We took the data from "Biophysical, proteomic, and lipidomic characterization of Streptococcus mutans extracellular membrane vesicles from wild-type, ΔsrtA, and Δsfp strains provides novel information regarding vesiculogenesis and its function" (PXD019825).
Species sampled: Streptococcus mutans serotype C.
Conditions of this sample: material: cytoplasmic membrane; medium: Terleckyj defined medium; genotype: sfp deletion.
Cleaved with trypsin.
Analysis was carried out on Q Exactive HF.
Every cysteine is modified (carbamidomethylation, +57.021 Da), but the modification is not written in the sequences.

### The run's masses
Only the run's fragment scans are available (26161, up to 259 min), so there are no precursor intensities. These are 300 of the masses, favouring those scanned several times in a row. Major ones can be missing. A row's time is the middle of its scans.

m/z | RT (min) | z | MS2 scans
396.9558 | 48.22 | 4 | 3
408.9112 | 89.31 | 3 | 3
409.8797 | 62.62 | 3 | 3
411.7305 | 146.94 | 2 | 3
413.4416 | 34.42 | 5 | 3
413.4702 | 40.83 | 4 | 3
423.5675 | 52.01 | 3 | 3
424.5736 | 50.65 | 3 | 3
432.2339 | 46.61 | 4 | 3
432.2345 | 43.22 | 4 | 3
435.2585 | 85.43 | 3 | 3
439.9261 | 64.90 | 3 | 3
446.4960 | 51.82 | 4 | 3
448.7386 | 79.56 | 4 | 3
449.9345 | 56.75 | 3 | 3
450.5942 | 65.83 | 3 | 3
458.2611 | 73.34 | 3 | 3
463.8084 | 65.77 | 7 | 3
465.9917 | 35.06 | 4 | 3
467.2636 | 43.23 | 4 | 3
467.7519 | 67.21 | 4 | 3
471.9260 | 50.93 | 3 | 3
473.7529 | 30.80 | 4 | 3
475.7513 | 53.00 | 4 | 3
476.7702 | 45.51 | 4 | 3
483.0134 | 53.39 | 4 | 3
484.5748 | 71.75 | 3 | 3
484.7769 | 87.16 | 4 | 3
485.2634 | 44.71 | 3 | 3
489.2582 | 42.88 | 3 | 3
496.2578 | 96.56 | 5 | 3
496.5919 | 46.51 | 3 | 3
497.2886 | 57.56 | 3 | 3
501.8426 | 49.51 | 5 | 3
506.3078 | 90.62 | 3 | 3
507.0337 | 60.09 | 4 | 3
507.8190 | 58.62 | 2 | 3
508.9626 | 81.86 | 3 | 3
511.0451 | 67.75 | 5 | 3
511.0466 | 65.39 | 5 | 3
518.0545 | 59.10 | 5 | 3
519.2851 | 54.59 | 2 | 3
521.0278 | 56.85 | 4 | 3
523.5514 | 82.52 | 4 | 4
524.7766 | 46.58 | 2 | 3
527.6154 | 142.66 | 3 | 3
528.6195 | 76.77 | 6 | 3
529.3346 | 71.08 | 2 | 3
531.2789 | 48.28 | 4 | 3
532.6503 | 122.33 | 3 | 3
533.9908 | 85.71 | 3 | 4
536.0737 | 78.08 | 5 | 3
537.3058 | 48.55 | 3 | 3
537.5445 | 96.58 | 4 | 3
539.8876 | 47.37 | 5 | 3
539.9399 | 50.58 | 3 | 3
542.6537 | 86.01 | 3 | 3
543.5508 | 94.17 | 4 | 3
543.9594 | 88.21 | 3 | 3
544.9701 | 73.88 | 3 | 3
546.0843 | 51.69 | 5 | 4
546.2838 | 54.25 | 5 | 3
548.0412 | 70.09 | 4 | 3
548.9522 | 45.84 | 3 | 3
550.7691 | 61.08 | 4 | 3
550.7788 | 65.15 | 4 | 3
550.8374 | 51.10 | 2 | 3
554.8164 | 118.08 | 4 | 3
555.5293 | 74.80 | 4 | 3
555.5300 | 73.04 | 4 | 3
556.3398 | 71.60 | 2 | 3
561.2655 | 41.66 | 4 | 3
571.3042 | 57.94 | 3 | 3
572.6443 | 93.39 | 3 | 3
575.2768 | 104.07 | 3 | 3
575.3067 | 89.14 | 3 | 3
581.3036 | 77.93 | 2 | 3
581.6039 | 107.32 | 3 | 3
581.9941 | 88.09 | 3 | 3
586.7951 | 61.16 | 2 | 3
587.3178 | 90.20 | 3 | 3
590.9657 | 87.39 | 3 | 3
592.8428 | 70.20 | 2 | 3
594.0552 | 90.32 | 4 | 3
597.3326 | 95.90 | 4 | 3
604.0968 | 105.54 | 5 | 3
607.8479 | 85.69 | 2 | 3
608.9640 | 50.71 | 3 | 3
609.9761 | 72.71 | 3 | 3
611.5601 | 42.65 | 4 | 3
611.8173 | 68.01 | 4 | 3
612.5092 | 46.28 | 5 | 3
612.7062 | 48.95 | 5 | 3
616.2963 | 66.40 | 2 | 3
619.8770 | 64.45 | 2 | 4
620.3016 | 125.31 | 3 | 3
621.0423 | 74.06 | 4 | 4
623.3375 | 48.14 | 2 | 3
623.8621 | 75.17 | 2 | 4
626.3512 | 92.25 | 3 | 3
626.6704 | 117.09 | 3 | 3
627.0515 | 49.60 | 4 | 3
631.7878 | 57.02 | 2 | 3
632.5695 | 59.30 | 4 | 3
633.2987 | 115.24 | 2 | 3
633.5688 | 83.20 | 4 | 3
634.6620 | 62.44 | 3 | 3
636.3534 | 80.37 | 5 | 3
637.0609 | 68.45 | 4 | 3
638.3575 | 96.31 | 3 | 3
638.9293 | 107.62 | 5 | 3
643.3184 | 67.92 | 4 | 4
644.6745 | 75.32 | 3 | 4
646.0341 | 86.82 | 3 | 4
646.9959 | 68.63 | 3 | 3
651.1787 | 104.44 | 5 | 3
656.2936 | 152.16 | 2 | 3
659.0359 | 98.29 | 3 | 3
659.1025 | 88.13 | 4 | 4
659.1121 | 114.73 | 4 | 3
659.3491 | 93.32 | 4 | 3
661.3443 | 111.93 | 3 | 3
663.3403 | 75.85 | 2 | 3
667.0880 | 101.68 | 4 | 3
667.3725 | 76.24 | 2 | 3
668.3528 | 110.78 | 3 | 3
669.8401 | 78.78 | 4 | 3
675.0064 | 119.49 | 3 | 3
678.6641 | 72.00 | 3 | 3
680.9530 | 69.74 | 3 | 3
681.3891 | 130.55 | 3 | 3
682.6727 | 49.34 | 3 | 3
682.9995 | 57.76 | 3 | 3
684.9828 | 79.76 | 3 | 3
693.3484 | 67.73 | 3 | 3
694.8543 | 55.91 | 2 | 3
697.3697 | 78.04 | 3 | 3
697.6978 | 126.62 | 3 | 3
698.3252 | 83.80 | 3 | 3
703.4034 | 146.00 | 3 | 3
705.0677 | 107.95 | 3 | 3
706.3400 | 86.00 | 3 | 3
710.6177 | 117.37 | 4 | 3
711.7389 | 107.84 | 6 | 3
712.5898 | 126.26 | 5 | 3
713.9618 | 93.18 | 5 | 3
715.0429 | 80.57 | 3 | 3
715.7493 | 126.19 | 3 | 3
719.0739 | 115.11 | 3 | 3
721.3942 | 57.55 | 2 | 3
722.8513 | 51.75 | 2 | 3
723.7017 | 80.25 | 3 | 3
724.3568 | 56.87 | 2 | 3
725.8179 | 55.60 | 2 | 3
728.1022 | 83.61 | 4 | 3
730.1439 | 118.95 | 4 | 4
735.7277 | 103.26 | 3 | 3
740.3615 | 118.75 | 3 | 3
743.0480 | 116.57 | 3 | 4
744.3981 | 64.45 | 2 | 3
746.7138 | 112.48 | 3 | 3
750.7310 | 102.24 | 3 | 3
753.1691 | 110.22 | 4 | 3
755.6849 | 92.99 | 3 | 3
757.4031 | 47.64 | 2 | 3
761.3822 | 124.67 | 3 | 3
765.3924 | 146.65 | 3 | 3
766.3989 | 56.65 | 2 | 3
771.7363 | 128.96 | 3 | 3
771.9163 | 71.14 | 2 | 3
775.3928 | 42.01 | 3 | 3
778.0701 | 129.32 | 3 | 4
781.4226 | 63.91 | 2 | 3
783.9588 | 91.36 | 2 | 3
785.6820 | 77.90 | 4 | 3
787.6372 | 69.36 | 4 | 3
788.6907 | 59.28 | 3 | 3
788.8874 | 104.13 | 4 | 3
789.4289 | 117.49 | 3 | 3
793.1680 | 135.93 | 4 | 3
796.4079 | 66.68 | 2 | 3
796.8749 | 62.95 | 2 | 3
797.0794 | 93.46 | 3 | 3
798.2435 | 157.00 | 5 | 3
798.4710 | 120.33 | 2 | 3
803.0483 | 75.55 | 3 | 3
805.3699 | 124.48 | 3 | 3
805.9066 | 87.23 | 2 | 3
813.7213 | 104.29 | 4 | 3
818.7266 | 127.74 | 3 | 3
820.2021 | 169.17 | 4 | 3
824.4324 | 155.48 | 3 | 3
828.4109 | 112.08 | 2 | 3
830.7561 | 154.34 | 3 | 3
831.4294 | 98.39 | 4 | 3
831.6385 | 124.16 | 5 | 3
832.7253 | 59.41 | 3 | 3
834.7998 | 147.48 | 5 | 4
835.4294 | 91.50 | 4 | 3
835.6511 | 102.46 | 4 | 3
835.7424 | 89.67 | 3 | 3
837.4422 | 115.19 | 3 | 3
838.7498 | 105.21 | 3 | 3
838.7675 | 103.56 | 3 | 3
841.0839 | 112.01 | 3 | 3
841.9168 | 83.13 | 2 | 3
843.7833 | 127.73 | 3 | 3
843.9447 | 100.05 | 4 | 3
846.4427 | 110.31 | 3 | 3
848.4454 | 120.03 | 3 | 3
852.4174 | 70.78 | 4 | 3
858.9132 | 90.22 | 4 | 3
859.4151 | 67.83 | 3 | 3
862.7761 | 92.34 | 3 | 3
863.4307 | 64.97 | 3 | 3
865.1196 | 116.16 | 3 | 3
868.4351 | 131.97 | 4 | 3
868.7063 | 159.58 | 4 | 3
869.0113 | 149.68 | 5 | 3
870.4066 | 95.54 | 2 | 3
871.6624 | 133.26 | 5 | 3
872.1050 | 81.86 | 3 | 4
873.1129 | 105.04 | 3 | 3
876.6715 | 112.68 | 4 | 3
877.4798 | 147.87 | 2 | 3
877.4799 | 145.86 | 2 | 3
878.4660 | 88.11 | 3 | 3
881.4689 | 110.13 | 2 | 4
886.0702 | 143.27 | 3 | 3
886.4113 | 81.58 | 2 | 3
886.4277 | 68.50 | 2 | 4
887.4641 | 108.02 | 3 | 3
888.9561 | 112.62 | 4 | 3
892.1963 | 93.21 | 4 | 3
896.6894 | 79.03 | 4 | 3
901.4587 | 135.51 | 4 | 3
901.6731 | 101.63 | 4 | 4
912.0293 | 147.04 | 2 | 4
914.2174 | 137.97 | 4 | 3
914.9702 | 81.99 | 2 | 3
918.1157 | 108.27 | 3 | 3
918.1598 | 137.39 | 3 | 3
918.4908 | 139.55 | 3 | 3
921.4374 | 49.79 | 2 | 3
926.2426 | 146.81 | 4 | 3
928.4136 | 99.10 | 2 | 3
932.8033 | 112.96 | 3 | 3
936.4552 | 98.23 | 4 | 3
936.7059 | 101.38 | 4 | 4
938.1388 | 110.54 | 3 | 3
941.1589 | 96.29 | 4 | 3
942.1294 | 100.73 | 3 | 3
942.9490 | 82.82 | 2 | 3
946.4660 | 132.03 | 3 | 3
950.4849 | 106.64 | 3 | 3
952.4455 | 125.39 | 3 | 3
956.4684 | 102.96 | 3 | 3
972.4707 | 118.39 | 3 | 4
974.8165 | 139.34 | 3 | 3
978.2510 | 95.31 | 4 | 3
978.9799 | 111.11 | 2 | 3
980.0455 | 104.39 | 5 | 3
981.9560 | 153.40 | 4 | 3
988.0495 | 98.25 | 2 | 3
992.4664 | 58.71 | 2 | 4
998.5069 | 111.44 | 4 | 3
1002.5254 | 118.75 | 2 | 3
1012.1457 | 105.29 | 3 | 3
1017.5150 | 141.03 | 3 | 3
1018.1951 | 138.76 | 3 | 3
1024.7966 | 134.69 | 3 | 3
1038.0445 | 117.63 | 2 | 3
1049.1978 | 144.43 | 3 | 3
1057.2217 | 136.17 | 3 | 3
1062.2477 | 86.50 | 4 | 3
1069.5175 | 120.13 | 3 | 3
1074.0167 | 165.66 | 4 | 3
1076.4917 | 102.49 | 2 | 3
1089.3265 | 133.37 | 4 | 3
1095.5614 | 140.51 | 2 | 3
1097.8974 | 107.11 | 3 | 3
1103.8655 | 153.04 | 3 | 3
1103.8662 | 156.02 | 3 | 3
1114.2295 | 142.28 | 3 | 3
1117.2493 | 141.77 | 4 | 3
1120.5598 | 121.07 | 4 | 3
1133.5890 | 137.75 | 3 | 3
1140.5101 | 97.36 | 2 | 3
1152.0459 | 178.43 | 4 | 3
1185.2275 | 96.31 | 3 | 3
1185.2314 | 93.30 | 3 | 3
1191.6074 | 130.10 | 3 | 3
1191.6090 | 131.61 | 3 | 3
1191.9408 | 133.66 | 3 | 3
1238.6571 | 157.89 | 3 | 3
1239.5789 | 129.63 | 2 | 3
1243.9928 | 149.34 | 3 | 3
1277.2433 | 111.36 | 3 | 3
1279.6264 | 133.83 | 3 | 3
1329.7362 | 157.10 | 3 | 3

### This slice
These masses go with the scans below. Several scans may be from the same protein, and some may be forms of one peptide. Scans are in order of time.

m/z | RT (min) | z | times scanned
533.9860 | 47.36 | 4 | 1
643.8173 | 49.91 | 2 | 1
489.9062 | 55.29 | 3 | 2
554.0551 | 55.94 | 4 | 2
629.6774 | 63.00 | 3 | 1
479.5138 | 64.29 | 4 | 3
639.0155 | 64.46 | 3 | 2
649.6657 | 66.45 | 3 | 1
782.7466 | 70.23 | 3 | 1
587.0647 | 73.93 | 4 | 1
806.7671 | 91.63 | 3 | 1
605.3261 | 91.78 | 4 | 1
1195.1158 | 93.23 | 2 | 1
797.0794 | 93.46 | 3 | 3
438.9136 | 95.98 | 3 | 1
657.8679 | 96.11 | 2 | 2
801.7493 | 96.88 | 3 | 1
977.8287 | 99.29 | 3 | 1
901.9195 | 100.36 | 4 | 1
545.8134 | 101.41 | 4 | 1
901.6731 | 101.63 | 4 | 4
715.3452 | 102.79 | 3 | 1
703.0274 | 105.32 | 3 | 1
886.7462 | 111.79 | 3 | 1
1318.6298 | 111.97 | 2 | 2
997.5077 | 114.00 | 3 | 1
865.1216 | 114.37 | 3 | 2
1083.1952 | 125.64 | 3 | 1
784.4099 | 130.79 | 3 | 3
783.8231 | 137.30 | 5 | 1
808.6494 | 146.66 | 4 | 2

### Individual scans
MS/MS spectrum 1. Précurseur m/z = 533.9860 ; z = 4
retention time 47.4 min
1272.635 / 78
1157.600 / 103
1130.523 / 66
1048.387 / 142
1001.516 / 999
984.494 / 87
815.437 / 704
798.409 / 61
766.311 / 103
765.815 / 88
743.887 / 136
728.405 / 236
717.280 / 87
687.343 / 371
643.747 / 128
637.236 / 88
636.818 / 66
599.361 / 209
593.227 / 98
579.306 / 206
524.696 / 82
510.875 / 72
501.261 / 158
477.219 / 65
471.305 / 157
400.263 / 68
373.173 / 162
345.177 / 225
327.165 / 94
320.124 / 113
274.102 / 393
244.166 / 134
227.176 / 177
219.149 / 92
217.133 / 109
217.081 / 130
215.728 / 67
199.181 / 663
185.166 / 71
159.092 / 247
Peak labels:
320.124: b3
477.219: y4
510.875: y13^3
524.696: y9^2
593.227: y10^2
643.747: y11^2
717.280: y12^2
765.815: y13^2
766.311: y13^2 isotope
1048.387: y9
Putative peptide: GDFVIAPFTHGCGHCAACR
Est. probability: 90%
Competing matches: -
From: Zinc-dependent alcohol dehydrogenase family protein (IGS65_009140, A0AAX1K303)
Probably co-isolated: ILTDGVWSEQARPK, charge 3, m/z 533.96; its peaks: b2 227.176, y2 244.166, y4 471.305, y5 599.361, y6 728.405, y7 815.437, y8 1001.516, y10 1157.600, y11 1272.635

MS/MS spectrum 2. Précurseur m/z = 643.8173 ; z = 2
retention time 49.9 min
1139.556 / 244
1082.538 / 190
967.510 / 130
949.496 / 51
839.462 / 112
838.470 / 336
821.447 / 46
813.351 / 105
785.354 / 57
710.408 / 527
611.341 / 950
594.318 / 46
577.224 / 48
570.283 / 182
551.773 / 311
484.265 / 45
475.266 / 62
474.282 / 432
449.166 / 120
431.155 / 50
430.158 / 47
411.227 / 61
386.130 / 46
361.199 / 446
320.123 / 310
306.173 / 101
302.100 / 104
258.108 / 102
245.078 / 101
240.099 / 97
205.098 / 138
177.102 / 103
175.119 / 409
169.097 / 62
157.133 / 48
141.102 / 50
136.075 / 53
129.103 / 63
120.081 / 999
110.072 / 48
Peak labels:
110.072: imm. H
120.081: imm. F
175.119: y1
177.102: a2
205.098: b2
240.099: int(EQ-H2O)
245.078: int(DE)
258.108: int(EQ)
302.100: int(GDE)
320.123: b3
361.199: y2
411.227: y6-NH3^2
430.158: int(GDEQ)
431.155: b4-H2O
449.166: b4
474.282: y3
484.265: y7^2
570.283: y9^2
577.224: b5
594.318: y4-NH3
611.341: y4
710.408: y5
785.354: a7
813.351: b7
821.447: y6-NH3
838.470: y6
949.496: y7-H2O
967.510: y7
1082.538: y8
1139.556: y9
Putative peptide: FGDEQVHIWR
Est. probability: 99%
Competing matches: -
From: 2,3-bisphosphoglycerate-dependent phosphoglycerate mutase (gpmA, P59161)

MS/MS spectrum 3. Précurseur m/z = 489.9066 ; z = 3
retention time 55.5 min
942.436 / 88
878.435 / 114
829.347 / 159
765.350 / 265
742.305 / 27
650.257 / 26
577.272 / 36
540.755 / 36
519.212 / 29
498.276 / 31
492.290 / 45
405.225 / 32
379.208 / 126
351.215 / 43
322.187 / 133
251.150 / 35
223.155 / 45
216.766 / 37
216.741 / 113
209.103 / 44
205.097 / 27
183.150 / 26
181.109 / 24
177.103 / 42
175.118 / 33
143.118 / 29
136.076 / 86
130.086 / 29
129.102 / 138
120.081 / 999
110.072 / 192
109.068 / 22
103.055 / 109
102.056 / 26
Peak labels:
110.072: imm. H
120.081: imm. F
175.118: y1
177.103: a2
181.109: int(AH-CO)
205.097: b2
209.103: int(AH)
223.155: int(HI-CO)
251.150: int(HI)
322.187: y2
379.208: int(GLAH)
405.225: b8-H2O^2
577.272: y5-CH4SO
742.305: y6
765.350: y7-CH4SO
829.347: y7
878.435: y8-CH4SO
942.436: y8
Putative peptide: FGLAHISTGDM(ox)FR
Est. probability: 99%
Competing matches: -
From: Adenylate kinase (adk, Q8DS33)

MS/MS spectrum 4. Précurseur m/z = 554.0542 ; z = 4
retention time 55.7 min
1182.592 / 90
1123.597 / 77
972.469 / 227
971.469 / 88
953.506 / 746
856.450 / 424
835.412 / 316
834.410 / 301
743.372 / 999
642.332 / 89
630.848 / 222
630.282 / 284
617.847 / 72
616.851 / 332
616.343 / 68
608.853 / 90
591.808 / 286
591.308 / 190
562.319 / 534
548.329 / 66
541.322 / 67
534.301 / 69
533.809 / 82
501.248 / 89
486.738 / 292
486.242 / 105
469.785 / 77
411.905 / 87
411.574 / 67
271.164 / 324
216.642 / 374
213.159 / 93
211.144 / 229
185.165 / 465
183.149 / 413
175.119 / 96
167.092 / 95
Peak labels:
175.119: y1
183.149: int(PI-CO)
211.144: int(PI)
271.164: b4^2
469.785: b8^2
501.248: y3
533.809: b9^2
541.322: b4
562.319: b10^2
630.282: y4
630.848: b11^2
743.372: y5
856.450: y6
953.506: y7
Putative peptide: RRLDVNIAQGHPIIEYYR
Est. probability: 99%
Competing matches: -
From: Adenylate kinase (adk, Q8DS33)

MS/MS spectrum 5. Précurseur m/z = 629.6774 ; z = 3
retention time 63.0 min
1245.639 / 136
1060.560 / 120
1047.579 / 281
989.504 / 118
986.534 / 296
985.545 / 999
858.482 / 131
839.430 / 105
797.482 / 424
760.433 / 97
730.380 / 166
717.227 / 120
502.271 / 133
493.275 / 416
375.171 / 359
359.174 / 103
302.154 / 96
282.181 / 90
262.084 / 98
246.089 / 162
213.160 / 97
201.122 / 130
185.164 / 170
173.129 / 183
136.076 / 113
Peak labels:
201.122: y2-NH3
262.084: b2
302.154: int(IMG)
375.171: b3
493.275: y11^2
760.433: y8
985.545: y11
Putative peptide: M(ox)NLLIMGLPGAGKGTQAAK
Est. probability: 40%
Competing matches: MNLLIM(ox)GLPGAGKGTQAAK 15%; none of these 45%
From: Adenylate kinase (adk, Q8DS33), if the peptide is right

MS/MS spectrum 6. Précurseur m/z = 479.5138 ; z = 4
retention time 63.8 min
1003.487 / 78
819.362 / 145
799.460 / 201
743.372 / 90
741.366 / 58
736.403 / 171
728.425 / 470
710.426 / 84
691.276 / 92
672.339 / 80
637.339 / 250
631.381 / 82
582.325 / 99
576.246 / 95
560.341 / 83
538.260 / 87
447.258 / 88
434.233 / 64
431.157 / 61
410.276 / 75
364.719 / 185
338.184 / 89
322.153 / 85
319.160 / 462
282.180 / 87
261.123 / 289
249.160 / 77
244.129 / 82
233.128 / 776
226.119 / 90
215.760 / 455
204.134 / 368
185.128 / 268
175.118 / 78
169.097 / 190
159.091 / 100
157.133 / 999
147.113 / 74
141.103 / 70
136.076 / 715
Peak labels:
136.076: imm. Y
141.103: int(AP-CO)
147.113: y1
157.133: a2
159.091: imm. W
169.097: int(AP)
185.128: b2
204.134: y2
233.128: int(PY-CO)
244.129: int(DK)
261.123: int(PY)
282.180: b3
319.160: y3
364.719: y7^2
410.276: int(KIAP)
431.157: int(WED)
447.258: y4
560.341: y5
576.246: int(PYWE)
582.325: int(PALKDG)
631.381: y6
691.276: int(PYWED)
710.426: y7-H2O
728.425: y7
799.460: y8
819.362: int(PYWEDK)
1003.487: b8
Putative peptide: ALPYWEDKIAPALKDGK
Est. probability: 99%
Competing matches: -
From: 2,3-bisphosphoglycerate-dependent phosphoglycerate mutase (gpmA, P59161)

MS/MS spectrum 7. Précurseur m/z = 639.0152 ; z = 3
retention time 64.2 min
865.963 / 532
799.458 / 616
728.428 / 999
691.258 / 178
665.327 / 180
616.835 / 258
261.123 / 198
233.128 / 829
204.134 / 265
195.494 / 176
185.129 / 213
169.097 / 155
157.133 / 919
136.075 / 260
The same neutral mass as scan 6, at another charge and at about the same time. Shared peaks include scan 6's b2, y2, y7 and y8.
Peak labels:
136.075: imm. Y
157.133: a2
169.097: int(AP)
185.129: b2
204.134: y2
233.128: int(PY-CO)
261.123: int(PY)
728.428: y7
799.458: y8
865.963: y15^2
Putative peptide: ALPYWEDKIAPALKDGK
Est. probability: 90%
Competing matches: -
From: 2,3-bisphosphoglycerate-dependent phosphoglycerate mutase (gpmA, P59161)

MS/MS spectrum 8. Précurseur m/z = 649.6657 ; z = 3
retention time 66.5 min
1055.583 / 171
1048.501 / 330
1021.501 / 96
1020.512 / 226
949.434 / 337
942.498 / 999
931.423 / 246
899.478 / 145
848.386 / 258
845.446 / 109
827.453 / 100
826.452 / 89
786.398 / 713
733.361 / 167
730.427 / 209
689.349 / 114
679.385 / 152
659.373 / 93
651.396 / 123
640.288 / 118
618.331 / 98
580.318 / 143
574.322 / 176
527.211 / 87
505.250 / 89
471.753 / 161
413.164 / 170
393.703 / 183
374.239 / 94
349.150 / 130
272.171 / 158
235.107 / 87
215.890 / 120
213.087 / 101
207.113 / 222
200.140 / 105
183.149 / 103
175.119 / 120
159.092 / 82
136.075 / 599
Peak labels:
136.075: imm. Y
207.113: int(YA-CO)
213.087: int(PD)
235.107: int(YA)
349.150: int(YAN)
374.239: y3
393.703: y7^2
413.164: int(PDAE)
505.250: b4
527.211: int(PDAEN)
574.322: y5
618.331: b5
640.288: int(PDAENL)
689.349: y6
733.361: b6
786.398: y7
848.386: b7
899.478: y8
931.423: b8-H2O
949.434: b8
1020.512: a9
1048.501: b9
Putative peptide: RYANLDDTVIPDAENLK
Est. probability: 99%
Competing matches: -
From: 2,3-bisphosphoglycerate-dependent phosphoglycerate mutase (gpmA, P59161)

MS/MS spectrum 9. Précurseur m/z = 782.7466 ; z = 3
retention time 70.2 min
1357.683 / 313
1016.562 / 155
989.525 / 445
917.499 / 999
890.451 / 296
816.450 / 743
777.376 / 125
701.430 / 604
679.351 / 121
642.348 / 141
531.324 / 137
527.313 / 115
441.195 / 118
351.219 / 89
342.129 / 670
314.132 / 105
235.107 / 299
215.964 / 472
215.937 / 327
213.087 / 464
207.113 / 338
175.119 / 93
Peak labels:
175.119: y1
207.113: a2
213.087: int(PD)
235.107: b2
342.129: int(PDE)
351.219: y6^2
441.195: int(VPDE)
531.324: y4
679.351: y12^2
701.430: y6
777.376: b7
816.450: y7
890.451: b8
917.499: y8
989.525: b9
1016.562: y9
1357.683: y12
Putative peptide: SFIDKGELVPDEVTN(deam)GIVKER
Est. probability: 99%
Competing matches: -
From: Adenylate kinase (adk, Q8DS33)

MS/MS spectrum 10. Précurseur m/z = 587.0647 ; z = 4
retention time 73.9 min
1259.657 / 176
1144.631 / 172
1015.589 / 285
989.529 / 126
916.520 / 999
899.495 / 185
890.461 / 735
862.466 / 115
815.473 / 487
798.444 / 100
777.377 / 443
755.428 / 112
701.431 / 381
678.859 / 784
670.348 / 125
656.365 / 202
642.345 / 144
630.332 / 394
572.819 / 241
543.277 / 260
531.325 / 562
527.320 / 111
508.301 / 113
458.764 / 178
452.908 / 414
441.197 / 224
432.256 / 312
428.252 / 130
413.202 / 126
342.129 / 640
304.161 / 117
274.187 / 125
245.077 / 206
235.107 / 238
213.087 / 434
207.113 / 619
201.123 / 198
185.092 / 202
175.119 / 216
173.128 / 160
Against scan 9, this peptide measures about 0.99 Da lighter. The peaks in common include that scan's b2, b7, b8, b9, y1, y4 and y6. Shifted by that mass, divided by the ion's charge: that scan's y7 to 815.473, y8 to 916.520, y9 to 1015.589, y12^2 to 678.859.
Peak labels:
173.128: int(VT-CO)
175.119: y1
185.092: int(PD-CO)
201.123: int(VT)
207.113: a2
213.087: int(PD)
235.107: b2
245.077: int(DE)
304.161: y2
342.129: int(PDE)
428.252: int(KGEL)
432.256: y3
441.197: int(VPDE)
452.908: y12^3
458.764: y8^2
508.301: y9^2
531.325: y4
572.819: y10^2
630.332: y11^2
670.348: y12-NH3^2
678.859: y12^2
701.431: y6
777.377: b7
798.444: y7-NH3
815.473: y7
862.466: a8
890.461: b8
899.495: y8-NH3
916.520: y8
989.529: b9
1015.589: y9
1144.631: y10
1259.657: y11
Putative peptide: SFIDKGELVPDEVTNGIVKER
Est. probability: 99%
Competing matches: -
From: Adenylate kinase (adk, Q8DS33)

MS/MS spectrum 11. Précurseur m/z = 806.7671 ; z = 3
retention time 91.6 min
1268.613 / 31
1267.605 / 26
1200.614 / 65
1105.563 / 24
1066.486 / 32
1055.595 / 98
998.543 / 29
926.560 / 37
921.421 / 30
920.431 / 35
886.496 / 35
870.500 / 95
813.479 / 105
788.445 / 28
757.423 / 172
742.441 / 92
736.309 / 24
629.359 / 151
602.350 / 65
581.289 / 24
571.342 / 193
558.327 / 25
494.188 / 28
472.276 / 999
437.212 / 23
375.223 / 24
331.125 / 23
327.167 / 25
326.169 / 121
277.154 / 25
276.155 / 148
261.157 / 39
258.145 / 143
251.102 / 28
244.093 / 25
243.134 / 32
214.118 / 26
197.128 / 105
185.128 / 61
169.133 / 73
Peak labels:
169.133: int(VP-CO)
185.128: b2
197.128: int(VP)
243.134: int(LE)
244.093: int(DQ)
251.102: int(YS)
258.145: y2-H2O
276.155: y2
326.169: int(PVE)
331.125: int(SDQ)
375.223: y3
472.276: y4
494.188: int(YSDQ)
571.342: y5
629.359: b6
742.441: b7
757.423: y6
813.479: b8
870.500: y7
926.560: b9
1055.595: b10
1200.614: y10
Putative peptide: AIKTTNLALEYSDQLWVPVEK
Est. probability: 99%
Competing matches: -
From: 2,3-bisphosphoglycerate-dependent phosphoglycerate mutase (gpmA, P59161)

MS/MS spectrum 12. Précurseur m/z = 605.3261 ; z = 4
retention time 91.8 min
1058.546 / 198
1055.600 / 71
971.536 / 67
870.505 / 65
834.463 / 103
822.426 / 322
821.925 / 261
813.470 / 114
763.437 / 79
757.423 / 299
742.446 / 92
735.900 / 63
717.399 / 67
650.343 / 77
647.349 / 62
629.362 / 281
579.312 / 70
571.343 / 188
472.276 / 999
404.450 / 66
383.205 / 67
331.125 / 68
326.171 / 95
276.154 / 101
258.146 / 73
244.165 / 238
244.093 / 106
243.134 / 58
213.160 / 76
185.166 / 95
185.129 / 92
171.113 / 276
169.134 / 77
The same neutral mass as scan 11, in a different charge state and at about the same time. The peaks in common include scan 11's b7, b8, b10, y2, y4, y5, y6 and y7.
Peak labels:
185.129: b2
243.134: int(LE)
244.093: int(DQ)
258.146: y2-H2O
276.154: y2
326.171: int(PVE)
331.125: int(SDQ)
383.205: int(WVP)
472.276: y4
571.343: y5
629.362: b6
742.446: b7
757.423: y6
813.470: b8
822.426: b15-H2O^2
870.505: y7
1055.600: b10
Putative peptide: AIKTTNLALEYSDQLWVPVEK
Est. probability: 99%
Competing matches: -
From: 2,3-bisphosphoglycerate-dependent phosphoglycerate mutase (gpmA, P59161)

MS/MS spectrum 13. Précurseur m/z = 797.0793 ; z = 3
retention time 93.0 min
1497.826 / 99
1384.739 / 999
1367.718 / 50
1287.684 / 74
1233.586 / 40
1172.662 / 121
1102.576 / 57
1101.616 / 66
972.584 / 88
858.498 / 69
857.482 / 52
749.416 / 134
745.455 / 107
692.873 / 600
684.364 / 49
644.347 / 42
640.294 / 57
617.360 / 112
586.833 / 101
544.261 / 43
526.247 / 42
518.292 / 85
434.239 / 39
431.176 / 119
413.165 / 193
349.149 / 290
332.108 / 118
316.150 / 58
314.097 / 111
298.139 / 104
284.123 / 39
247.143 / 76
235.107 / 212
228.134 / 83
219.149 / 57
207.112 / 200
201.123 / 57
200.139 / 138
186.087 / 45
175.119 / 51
Peak labels:
175.119: y1
186.087: int(AN)
200.139: int(NL-CO)
201.123: int(TV)
207.112: a2
228.134: int(NL)
235.107: b2
284.123: int(PDA)
298.139: int(DTV-H2O)
314.097: int(DDT-H2O)
316.150: int(DTV)
332.108: int(DDT)
349.149: b3
413.165: int(PDAE)
431.176: int(DDTV)
518.292: y4
586.833: y10^2
617.360: y5
640.294: int(PDAENL)
644.347: y11^2
684.364: y12-NH3^2
692.873: y12^2
745.455: y6
749.416: y13^2
972.584: y8
1101.616: y9
1172.662: y10
1287.684: y11
1367.718: y12-NH3
1384.739: y12
1497.826: y13
Putative peptide: YANLDDTVIPDAENLKVTLER
Est. probability: 99%
Competing matches: -
From: 2,3-bisphosphoglycerate-dependent phosphoglycerate mutase (gpmA, P59161)

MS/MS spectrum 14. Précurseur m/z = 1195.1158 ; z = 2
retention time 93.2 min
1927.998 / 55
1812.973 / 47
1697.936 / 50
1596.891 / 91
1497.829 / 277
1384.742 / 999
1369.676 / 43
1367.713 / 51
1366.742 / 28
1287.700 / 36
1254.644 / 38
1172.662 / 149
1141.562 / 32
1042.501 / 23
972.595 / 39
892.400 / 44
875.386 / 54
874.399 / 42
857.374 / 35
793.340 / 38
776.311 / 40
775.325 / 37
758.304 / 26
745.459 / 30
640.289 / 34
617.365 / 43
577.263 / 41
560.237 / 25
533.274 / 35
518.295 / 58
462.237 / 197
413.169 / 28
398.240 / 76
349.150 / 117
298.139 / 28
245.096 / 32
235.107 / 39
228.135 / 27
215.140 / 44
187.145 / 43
Same neutral mass as scan 13, at another charge and at about the same time. The peaks in common include that scan's y4, y5, y6, y8, y10, y11, y12 and y13.
Peak labels:
187.145: int(TL-CO)
215.140: int(TL)
228.135: int(NL)
235.107: b2
349.150: b3
413.169: int(PDAE)
462.237: b4
518.295: y4
560.237: b5-NH3
577.263: b5
617.365: y5
745.459: y6
775.325: b7-H2O
776.311: b7-NH3
793.340: b7
874.399: b8-H2O
875.386: b8-NH3
892.400: b8
972.595: y8
1172.662: y10
1287.700: y11
1366.742: y12-H2O
1367.713: y12-NH3
1384.742: y12
1497.829: y13
1596.891: y14
1697.936: y15
1812.973: y16
1927.998: y17
Putative peptide: YANLDDTVIPDAENLKVTLER
Est. probability: 99%
Competing matches: -
From: 2,3-bisphosphoglycerate-dependent phosphoglycerate mutase (gpmA, P59161)

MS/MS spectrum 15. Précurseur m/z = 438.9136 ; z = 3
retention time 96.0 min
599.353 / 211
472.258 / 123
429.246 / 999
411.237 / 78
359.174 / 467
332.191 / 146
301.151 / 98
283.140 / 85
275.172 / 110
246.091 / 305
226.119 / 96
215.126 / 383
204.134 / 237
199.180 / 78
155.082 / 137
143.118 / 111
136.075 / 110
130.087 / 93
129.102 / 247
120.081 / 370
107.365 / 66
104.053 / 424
Peak labels:
104.053: imm. M
129.102: y1-H2O
130.087: y1-NH3
155.082: int(PG)
204.134: y2
215.126: y5^2
226.119: int(PGA)
246.091: b2
275.172: y3
283.140: int(PGAG)
332.191: y4
359.174: b3
429.246: y5
472.258: b4
599.353: y7
Putative peptide: MNLLIMGLPGAGK
Est. probability: 99%
Competing matches: -
From: Adenylate kinase (adk, Q8DS33)

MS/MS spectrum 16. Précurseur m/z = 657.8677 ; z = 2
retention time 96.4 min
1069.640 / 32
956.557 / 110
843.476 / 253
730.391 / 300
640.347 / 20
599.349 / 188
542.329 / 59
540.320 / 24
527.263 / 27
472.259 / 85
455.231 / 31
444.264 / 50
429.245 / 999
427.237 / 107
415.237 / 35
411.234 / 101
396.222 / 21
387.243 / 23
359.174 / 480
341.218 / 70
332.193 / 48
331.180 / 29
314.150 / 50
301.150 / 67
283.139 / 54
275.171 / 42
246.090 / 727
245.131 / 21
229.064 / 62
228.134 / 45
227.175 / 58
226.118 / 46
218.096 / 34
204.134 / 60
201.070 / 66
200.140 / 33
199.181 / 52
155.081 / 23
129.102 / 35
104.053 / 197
The same neutral mass as scan 15, in a different charge state and at about the same time. The peaks in common include that scan's b2, b3, b4, y2, y3, y4, y5 and y7.
Peak labels:
104.053: imm. M
129.102: y1-H2O
155.081: int(PG)
199.181: int(LL-CO)
200.140: int(NL-CO)
204.134: y2
218.096: a2
226.118: int(PGA)
227.175: int(LL)
228.134: int(NL)
229.064: b2-NH3
245.131: int(IM)
246.090: b2
275.171: y3
283.139: int(PGAG)
331.180: a3
332.193: y4
341.218: int(NLL)
359.174: b3
415.237: int(LIMG)
429.245: y5
444.264: a4
455.231: b4-NH3
472.259: b4
542.329: y6
599.349: y7
730.391: y8
843.476: y9
956.557: y10
1069.640: y11
Putative peptide: MNLLIMGLPGAGK
Est. probability: 99%
Competing matches: -
From: Adenylate kinase (adk, Q8DS33)

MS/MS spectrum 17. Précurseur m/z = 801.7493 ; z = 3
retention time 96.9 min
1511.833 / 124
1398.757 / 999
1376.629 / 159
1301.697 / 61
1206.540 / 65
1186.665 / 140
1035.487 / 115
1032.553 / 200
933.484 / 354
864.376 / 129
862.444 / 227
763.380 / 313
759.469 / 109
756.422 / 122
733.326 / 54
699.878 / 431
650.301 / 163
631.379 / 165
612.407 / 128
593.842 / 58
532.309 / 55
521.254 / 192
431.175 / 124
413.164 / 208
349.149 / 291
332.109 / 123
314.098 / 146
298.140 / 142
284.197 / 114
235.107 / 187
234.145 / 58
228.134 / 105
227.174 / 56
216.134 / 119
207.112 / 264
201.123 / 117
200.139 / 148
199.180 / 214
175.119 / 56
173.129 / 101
Against scan 14, the neutral mass is about 14.01 Da heavier. The peaks in common include that scan's b2 and b3. Moved by the same mass: that scan's y4 to 532.309, y5 to 631.379, y6 to 759.469, y10 to 1186.665, y11 to 1301.697.
Peak labels:
173.129: int(TV-CO)
175.119: y1
200.139: int(NL-CO)
201.123: int(TV)
207.112: a2
216.134: y3^2
228.134: int(NL)
235.107: b2
314.098: int(DDT-H2O)
332.109: int(DDT)
349.149: b3
413.164: int(PDAE)
431.175: int(DDTV)
532.309: y4
593.842: y10^2
631.379: y5
699.878: y12^2
756.422: y13^2
759.469: y6
1186.665: y10
1301.697: y11
1398.757: y12
1511.833: y13
Putative peptide: YANLDDTVIPDAENLKVTLE(me)R
Est. probability: 85%
Competing matches: none of these 15%
From: 2,3-bisphosphoglycerate-dependent phosphoglycerate mutase (gpmA, P59161)

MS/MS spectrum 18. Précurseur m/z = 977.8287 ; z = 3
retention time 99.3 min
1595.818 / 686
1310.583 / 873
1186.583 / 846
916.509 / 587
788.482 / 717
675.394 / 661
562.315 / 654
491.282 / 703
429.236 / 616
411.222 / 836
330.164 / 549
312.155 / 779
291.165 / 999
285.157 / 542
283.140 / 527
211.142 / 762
Peak labels:
283.140: int(PNA)
291.165: y3
312.155: int(VET-H2O)
330.164: int(VET)
411.222: b4-H2O
429.236: b4
491.282: y5
562.315: y6
675.394: y7
788.482: y8
1186.583: y22^2
1595.818: y15
Putative peptide: VVETMPNAM(ox)FTVELENGHQILATVSGK
Est. probability: 90%
Competing matches: -
From: Translation initiation factor IF-1 (infA, Q8DS34)

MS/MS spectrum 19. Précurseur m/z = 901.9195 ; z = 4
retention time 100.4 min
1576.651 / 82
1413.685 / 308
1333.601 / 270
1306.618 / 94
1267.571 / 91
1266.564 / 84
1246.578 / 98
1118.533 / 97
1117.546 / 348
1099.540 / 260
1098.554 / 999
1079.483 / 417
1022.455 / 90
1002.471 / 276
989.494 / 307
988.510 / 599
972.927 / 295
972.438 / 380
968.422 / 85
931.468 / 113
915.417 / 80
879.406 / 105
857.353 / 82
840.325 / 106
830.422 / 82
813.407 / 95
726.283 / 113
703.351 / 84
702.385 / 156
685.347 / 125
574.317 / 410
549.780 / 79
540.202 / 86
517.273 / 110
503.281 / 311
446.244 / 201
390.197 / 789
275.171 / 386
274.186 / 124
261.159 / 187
Peak labels:
261.159: int(LF)
275.171: y3
390.197: y4
503.281: y5
540.202: b5
574.317: y6
685.347: y7-NH3
702.385: y7
726.283: b6
813.407: y8-NH3
830.422: y8
840.325: b7
879.406: b15^2
915.417: y18-NH3^2
931.468: y9
968.422: b8
972.438: b17^2
988.510: y10
1079.483: b19^2
1099.540: y11-H2O
1117.546: y11
1246.578: y12
1266.564: b11
1267.571: b11 isotope
1333.601: y13
Putative peptide: HGESEWNKANLFTGWADVDLSEEGTQQAIDAGK selected as M+1
Est. probability: 80%
Competing matches: HGESEWNKAN(deam)LFTGWADVDLSEEGTQQAIDAGK 10%
From: 2,3-bisphosphoglycerate-dependent phosphoglycerate mutase (gpmA, P59161)

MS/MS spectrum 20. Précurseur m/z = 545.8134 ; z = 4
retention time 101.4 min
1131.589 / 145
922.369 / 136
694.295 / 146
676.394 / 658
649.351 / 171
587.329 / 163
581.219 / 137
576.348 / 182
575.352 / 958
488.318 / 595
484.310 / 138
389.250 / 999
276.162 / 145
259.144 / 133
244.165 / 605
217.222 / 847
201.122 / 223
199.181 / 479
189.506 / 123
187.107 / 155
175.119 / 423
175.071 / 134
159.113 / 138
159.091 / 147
Peak labels:
159.113: int(SV-CO)
175.119: y1
187.107: int(SV)
199.181: a2
259.144: y2-NH3
276.162: y2
389.250: y3
484.310: b4
488.318: y4
575.352: y5
587.329: b10^2
676.394: y6
Putative peptide: LIKEADIKFDLAFTSVLTR
Est. probability: 90%
Competing matches: -
From: 2,3-bisphosphoglycerate-dependent phosphoglycerate mutase (gpmA, P59161)

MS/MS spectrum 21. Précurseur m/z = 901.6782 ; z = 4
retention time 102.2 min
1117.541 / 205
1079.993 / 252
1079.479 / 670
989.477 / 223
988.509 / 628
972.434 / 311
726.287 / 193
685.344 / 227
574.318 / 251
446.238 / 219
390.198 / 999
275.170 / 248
Peak labels:
275.170: y3
390.198: y4
446.238: int(ANLF)
574.318: y6
685.344: y7-NH3
726.287: b6
972.434: b17^2
988.509: y10
1079.479: b19^2
1117.541: y11
Putative peptide: HGESEWNKANLFTGWADVDLSEEGTQQAIDAGK
Est. probability: 90%
Competing matches: -
From: 2,3-bisphosphoglycerate-dependent phosphoglycerate mutase (gpmA, P59161)

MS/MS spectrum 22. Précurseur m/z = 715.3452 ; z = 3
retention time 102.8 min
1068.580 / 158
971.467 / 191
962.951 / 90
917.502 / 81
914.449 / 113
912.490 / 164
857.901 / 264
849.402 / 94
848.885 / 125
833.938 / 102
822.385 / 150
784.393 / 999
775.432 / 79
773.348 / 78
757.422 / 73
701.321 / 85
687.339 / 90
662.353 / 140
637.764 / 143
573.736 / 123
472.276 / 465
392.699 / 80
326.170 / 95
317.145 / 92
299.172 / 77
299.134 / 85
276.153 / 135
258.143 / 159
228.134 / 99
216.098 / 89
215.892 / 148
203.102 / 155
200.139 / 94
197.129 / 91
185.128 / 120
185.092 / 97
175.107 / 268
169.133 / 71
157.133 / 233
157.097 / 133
Peak labels:
157.133: int(LA-CO)
169.133: int(VP-CO)
175.107: a2
185.092: b2-H2O
185.128: int(LA)
197.129: int(VP)
200.139: int(NL-CO)
203.102: b2
216.098: int(TN)
228.134: int(NL)
258.143: y2-H2O
276.153: y2
299.134: b3-H2O
299.172: int(NLA)
317.145: b3
326.170: int(PVE)
472.276: y4
701.321: y11^2
757.422: y6
822.385: y13^2
857.901: y14^2
914.449: y15^2
962.951: y16-NH3^2
971.467: y16^2
Putative peptide: TTNLALEYSDQLWVPVEK and a calcium ion in place of two protons (+37.947 Da), position not fixed by the fragments
Est. probability: 40%
Competing matches: none of these 60%
From: 2,3-bisphosphoglycerate-dependent phosphoglycerate mutase (gpmA, P59161), if the peptide is right

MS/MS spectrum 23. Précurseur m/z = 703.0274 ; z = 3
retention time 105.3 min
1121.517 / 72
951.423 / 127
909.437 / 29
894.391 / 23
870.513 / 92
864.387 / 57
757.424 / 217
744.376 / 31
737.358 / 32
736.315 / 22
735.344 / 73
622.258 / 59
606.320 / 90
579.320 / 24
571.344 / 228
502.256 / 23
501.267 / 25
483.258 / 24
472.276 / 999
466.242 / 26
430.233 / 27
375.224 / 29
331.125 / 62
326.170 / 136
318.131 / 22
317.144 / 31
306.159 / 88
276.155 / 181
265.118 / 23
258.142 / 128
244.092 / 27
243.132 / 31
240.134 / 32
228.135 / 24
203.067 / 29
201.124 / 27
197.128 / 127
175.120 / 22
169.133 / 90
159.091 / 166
Peak labels:
159.091: imm. W
169.133: int(VP-CO)
197.128: int(VP)
203.067: int(SD)
228.135: int(NL)
243.132: int(LE)
244.092: int(DQ)
258.142: y2-H2O
276.155: y2
317.144: b3
326.170: int(PVE)
331.125: int(SDQ)
375.224: y3
430.233: b4
472.276: y4
483.258: b5-H2O
501.267: b5
571.344: y5
757.424: y6
870.513: y7
Putative peptide: TTNLALEYSDQLWVPVEK selected as M+1
Est. probability: 60%
Competing matches: TTNLALEYSDQ(deam)LWVPVEK 10%; none of these 30%
From: 2,3-bisphosphoglycerate-dependent phosphoglycerate mutase (gpmA, P59161), if the peptide is right

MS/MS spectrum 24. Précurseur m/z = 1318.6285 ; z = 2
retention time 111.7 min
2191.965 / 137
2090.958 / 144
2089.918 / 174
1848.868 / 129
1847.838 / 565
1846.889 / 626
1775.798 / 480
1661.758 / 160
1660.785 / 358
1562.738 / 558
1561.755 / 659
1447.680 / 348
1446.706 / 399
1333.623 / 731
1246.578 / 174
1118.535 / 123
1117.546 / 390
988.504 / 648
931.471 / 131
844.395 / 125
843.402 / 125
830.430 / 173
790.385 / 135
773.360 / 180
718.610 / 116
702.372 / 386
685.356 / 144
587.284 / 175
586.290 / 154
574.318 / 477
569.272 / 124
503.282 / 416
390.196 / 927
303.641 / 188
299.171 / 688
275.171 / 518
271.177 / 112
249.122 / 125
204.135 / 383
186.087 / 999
Relative to scan 21, this peptide measures about 967.44 Da lighter. The peaks in common include that scan's y3, y4, y6, y10 and y11.
Peak labels:
186.087: b2
204.135: y2
249.122: int(FT)
271.177: a3
275.171: y3
299.171: b3
390.196: y4
503.282: y5
574.318: y6
586.290: b6-H2O
587.284: b6-NH3
685.356: y7-NH3
702.372: y7
773.360: b7-NH3
790.385: b7
830.430: y8
843.402: b8-H2O
844.395: b8-NH3
931.471: y9
988.504: y10
1117.546: y11
1246.578: y12
1333.623: y13
1446.706: y14
1660.785: y16
1775.798: y17
1846.889: y18
Putative peptide: ANLFTGWADVDLSEEGTQQAIDAGK
Est. probability: 99%
Competing matches: -
From: 2,3-bisphosphoglycerate-dependent phosphoglycerate mutase (gpmA, P59161)

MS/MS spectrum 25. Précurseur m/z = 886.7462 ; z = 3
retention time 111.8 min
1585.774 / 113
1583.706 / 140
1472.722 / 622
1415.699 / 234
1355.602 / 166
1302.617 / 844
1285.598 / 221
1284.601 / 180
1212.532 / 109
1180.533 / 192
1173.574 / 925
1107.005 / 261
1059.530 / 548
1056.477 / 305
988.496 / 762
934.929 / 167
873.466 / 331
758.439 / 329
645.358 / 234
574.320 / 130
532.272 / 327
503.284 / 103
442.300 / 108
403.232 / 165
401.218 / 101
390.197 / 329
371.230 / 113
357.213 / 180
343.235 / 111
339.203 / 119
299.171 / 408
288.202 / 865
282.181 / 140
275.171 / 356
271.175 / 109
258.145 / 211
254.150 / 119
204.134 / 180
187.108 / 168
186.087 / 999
Compared with scan 24, this peptide measures about 21.97 Da heavier. The peaks in common include that scan's b2, b3, y2, y3, y4, y5, y6 and y10. Shifted by that mass: that scan's y13 to 1355.602.
Peak labels:
186.087: b2
187.108: y2-NH3
204.134: y2
258.145: y3-NH3
271.175: a3
275.171: y3
299.171: b3
390.197: y4
503.284: y5
574.320: y6
934.929: y18^2
988.496: y10
1056.477: y20^2
1107.005: y21^2
1180.533: y22^2
1355.602: y13
1583.706: y15
Putative peptide: ANLFTGWADVDLSEEGTQQAIDAGK plus a sodium ion in place of a proton (+21.982 Da), site not determined
Est. probability: 90%
Competing matches: -
From: 2,3-bisphosphoglycerate-dependent phosphoglycerate mutase (gpmA, P59161)

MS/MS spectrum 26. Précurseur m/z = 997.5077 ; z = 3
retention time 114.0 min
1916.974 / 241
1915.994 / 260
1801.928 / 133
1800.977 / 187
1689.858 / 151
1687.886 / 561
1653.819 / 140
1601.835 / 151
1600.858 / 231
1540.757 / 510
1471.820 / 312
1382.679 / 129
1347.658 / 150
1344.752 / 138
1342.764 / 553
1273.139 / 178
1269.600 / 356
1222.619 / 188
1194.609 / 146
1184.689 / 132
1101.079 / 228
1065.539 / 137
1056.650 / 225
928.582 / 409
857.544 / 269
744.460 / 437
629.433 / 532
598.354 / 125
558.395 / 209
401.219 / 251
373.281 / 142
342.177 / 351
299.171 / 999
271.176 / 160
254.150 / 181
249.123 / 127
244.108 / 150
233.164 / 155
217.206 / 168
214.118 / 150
Compared with scan 24, the neutral mass is about 354.26 Da heavier. Shared peaks include that scan's b3. Shifted by that mass: that scan's y2 to 558.395 (y5 here), y3 to 629.433 (y6 here), y4 to 744.460 (y7 here), y5 to 857.544 (y8 here), y6 to 928.582 (y9 here).
Peak labels:
244.108: int(GW)
249.123: int(FT)
271.176: a3
299.171: b3
373.281: y3
558.395: y5
629.433: y6
744.460: y7
857.544: y8
928.582: y9
1056.650: y10
1065.539: y20^2
1101.079: y21^2
1184.689: y11
1222.619: y23^2
1273.139: y24^2
1342.764: y13
1471.820: y14
1600.858: y15
1687.886: y16
1800.977: y17
1915.994: y18
Putative peptide: ANLFTGWADVDLSEEGTQQAIDAGKLIK
Est. probability: 99%
Competing matches: -
From: 2,3-bisphosphoglycerate-dependent phosphoglycerate mutase (gpmA, P59161)

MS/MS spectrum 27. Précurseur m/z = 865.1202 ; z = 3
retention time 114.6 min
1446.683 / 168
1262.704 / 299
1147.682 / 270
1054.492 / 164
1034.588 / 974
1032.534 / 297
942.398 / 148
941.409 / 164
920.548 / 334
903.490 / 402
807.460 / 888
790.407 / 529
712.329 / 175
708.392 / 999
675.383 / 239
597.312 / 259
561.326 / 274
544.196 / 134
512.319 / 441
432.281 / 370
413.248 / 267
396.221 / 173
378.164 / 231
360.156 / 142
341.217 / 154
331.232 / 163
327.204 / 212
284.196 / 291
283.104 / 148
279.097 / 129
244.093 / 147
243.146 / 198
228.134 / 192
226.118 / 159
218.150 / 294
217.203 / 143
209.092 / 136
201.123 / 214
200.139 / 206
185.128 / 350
Peak labels:
185.128: int(IA)
200.139: y2-H2O
201.123: y2-NH3
218.150: y2
226.118: b2-NH3
228.134: int(IN)
243.146: b2
244.093: int(QD)
279.097: int(YD)
327.204: int(NLV)
331.232: y3
341.217: int(INL)
378.164: int(VYD)
396.221: b4-NH3
413.248: b4
432.281: y4
512.319: b5
561.326: y5
675.383: b6
708.392: y6
790.407: b7
807.460: y7
903.490: b8
920.548: y8
1032.534: b9
1034.588: y9
1147.682: y10
1262.704: y11
1446.683: b13
Putative peptide: NKGLVYDIEGNQDINLVFETIAK
Est. probability: 99%
Competing matches: -
From: Adenylate kinase (adk, Q8DS33)

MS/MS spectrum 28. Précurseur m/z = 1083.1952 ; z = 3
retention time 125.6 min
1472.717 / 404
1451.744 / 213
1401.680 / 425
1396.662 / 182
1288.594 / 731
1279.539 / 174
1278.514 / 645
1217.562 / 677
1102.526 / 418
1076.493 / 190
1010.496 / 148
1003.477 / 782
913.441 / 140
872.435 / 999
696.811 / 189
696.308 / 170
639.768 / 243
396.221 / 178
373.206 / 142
Peak labels:
396.221: b4
872.435: y8
1003.477: y9
1102.526: y10
1217.562: y11
1278.514: b12
1288.594: y12
1401.680: y13
1472.717: y14
Putative peptide: IPGQPSDYSEGM(ox)IASLLALADVMPTGYHAAR
Est. probability: 90%
Competing matches: -
From: Zinc-dependent alcohol dehydrogenase family protein (IGS65_009140, A0AAX1K303)

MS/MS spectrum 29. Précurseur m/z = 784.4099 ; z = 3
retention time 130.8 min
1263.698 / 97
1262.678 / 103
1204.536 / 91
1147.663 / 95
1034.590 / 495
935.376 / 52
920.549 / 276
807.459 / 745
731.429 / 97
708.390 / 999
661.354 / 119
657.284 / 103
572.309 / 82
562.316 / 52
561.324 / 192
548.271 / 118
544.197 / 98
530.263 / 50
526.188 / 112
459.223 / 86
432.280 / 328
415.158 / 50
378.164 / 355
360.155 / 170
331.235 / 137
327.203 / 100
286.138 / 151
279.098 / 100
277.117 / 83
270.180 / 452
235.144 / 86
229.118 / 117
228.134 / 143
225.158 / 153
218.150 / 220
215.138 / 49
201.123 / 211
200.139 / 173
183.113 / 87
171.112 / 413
Compared with scan 27, this peptide measures about 242.13 Da lighter. The peaks in common include scan 27's y4, y5, y6, y7, y8, y9, y10 and y11. Moved by the same mass: that scan's b4 to 171.112 (b2 here), b7 to 548.271 (b5 here), b8 to 661.354 (b6 here), b13 to 1204.536 (b11 here).
Peak labels:
171.112: b2
200.139: y2-H2O
201.123: y2-NH3
215.138: int(TI)
218.150: y2
228.134: int(IN)
229.118: int(DI)
270.180: b3
277.117: int(FE)
279.098: int(YD)
327.203: int(NLV)
331.235: y3
378.164: int(VYD)
415.158: int(GNQD)
432.280: y4
530.263: b5-H2O
548.271: b5
561.324: y5
661.354: b6
708.390: y6
807.459: y7
920.549: y8
1034.590: y9
1147.663: y10
1204.536: b11
1262.678: y11
Putative peptide: GLVYDIEGNQDINLVFETIAK
Est. probability: 99%
Competing matches: -
From: Adenylate kinase (adk, Q8DS33)

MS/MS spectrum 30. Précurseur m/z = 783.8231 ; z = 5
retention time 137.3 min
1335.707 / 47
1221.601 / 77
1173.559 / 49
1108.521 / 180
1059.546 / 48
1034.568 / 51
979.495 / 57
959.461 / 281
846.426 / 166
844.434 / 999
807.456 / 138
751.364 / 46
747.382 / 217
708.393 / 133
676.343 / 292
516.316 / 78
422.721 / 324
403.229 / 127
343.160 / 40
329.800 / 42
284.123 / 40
Peak labels:
284.123: int(DPA)
343.160: int(NID)
403.229: y3
422.721: y7^2
516.316: y4
676.343: y5
747.382: y6
751.364: b7
844.434: y7
959.461: y8
979.495: b9
1108.521: b10
1173.559: y10
1221.601: b11
Putative peptide: TIEQAHALDEILSKLNLKLDGVINIDVDPACLVER
Est. probability: 90%
Competing matches: -
From: Adenylate kinase (adk, Q8DS33)

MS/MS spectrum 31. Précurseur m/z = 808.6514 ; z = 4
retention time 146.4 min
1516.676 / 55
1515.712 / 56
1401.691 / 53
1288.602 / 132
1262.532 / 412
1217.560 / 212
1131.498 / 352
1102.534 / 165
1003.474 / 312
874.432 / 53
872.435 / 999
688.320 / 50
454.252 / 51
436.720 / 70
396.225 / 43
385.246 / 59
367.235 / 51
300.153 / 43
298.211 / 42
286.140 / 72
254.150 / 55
Compared with scan 28, this peptide measures about 15.99 Da lighter. Recurring here: scan 28's b4, y8, y9, y10, y11, y12 and y13. Shifted by that mass: scan 28's b12 to 1262.532.
Peak labels:
286.140: int(ADV)
298.211: int(LLA)
300.153: int(LAD)
385.246: int(IASL)
396.225: b4
436.720: y8^2
454.252: y4
872.435: y8
1003.474: y9
1102.534: y10
1131.498: b11
1217.560: y11
1262.532: b12
1288.602: y12
1401.691: y13
1516.676: b15-NH3
Putative peptide: IPGQPSDYSEGMIASLLALADVMPTGYHAAR
Est. probability: 90%
Competing matches: -
From: Zinc-dependent alcohol dehydrogenase family protein (IGS65_009140, A0AAX1K303)

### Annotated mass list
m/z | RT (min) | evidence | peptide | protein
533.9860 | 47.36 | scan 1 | GDFVIAPFTHGCGHCAACR | Zinc-dependent alcohol dehydrogenase family protein (A0AAX1K303)
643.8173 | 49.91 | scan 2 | FGDEQVHIWR | gpmA
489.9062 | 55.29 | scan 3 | FGLAHISTGDM(ox)FR | adk
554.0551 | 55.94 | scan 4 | RRLDVNIAQGHPIIEYYR | adk
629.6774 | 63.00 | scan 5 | M(ox)NLLIMGLPGAGKGTQAAK (only a guess) | adk, if the peptide is right
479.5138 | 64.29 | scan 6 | ALPYWEDKIAPALKDGK | gpmA
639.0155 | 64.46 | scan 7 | ALPYWEDKIAPALKDGK | gpmA
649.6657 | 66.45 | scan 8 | RYANLDDTVIPDAENLK | gpmA
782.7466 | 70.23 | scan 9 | SFIDKGELVPDEVTN(deam)GIVKER | adk
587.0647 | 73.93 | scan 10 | SFIDKGELVPDEVTNGIVKER | adk
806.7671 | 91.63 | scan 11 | AIKTTNLALEYSDQLWVPVEK | gpmA
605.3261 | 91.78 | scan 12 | AIKTTNLALEYSDQLWVPVEK | gpmA
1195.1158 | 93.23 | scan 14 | YANLDDTVIPDAENLKVTLER | gpmA
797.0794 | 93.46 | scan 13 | YANLDDTVIPDAENLKVTLER | gpmA
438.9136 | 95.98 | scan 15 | MNLLIMGLPGAGK | adk
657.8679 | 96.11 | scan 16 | MNLLIMGLPGAGK | adk
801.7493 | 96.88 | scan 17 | YANLDDTVIPDAENLKVTLE(me)R | gpmA
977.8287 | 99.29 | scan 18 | VVETMPNAM(ox)FTVELENGHQILATVSGK | infA
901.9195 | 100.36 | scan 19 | HGESEWNKANLFTGWADVDLSEEGTQQAIDAGK selected as M+1 (uncertain) | gpmA
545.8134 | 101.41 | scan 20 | LIKEADIKFDLAFTSVLTR | gpmA
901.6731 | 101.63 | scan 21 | HGESEWNKANLFTGWADVDLSEEGTQQAIDAGK | gpmA
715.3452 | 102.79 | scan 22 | TTNLALEYSDQLWVPVEK with a calcium ion in place of two protons (+37.947 Da); the site is not settled (only a guess) | gpmA, if the peptide is right
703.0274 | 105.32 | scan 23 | TTNLALEYSDQLWVPVEK selected as M+1 (uncertain) | gpmA, if the peptide is right
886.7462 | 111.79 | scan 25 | ANLFTGWADVDLSEEGTQQAIDAGK and a sodium ion in place of a proton (+21.982 Da), position not fixed by the fragments | gpmA
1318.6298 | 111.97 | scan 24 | ANLFTGWADVDLSEEGTQQAIDAGK | gpmA
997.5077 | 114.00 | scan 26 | ANLFTGWADVDLSEEGTQQAIDAGKLIK | gpmA
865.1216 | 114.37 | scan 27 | NKGLVYDIEGNQDINLVFETIAK | adk
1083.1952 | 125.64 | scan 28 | IPGQPSDYSEGM(ox)IASLLALADVMPTGYHAAR | Zinc-dependent alcohol dehydrogenase family protein (A0AAX1K303)
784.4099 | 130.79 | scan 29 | GLVYDIEGNQDINLVFETIAK | adk
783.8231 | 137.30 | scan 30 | TIEQAHALDEILSKLNLKLDGVINIDVDPACLVER | adk
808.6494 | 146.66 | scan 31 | IPGQPSDYSEGMIASLLALADVMPTGYHAAR | Zinc-dependent alcohol dehydrogenase family protein (A0AAX1K303)

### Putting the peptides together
- Scans 1, 28 and 31: 2 peptides of Zinc-dependent alcohol dehydrogenase family protein (IGS65_009140, A0AAX1K303). These scans cover residues 79-97 and 134-164 of its 349 residues.
- Scans 2, 6, 7, 8, 11, 12, 13, 14, 17, 19, 20, 21, 24, 25 and 26: 9 peptides of 2,3-bisphosphoglycerate-dependent phosphoglycerate mutase (gpmA, P59161). These scans cover residues 9-81, 105-114 and 137-175 of its 230 residues. Scans 22 and 23 may belong here too.
- Scans 3, 4, 9, 10, 15, 16, 27, 29 and 30: 7 peptides of Adenylate kinase (adk, Q8DS33). These scans cover residues 1-13, 24-36, 51-71, 90-124 and 166-206 of its 212 residues. Scan 5 may belong here too.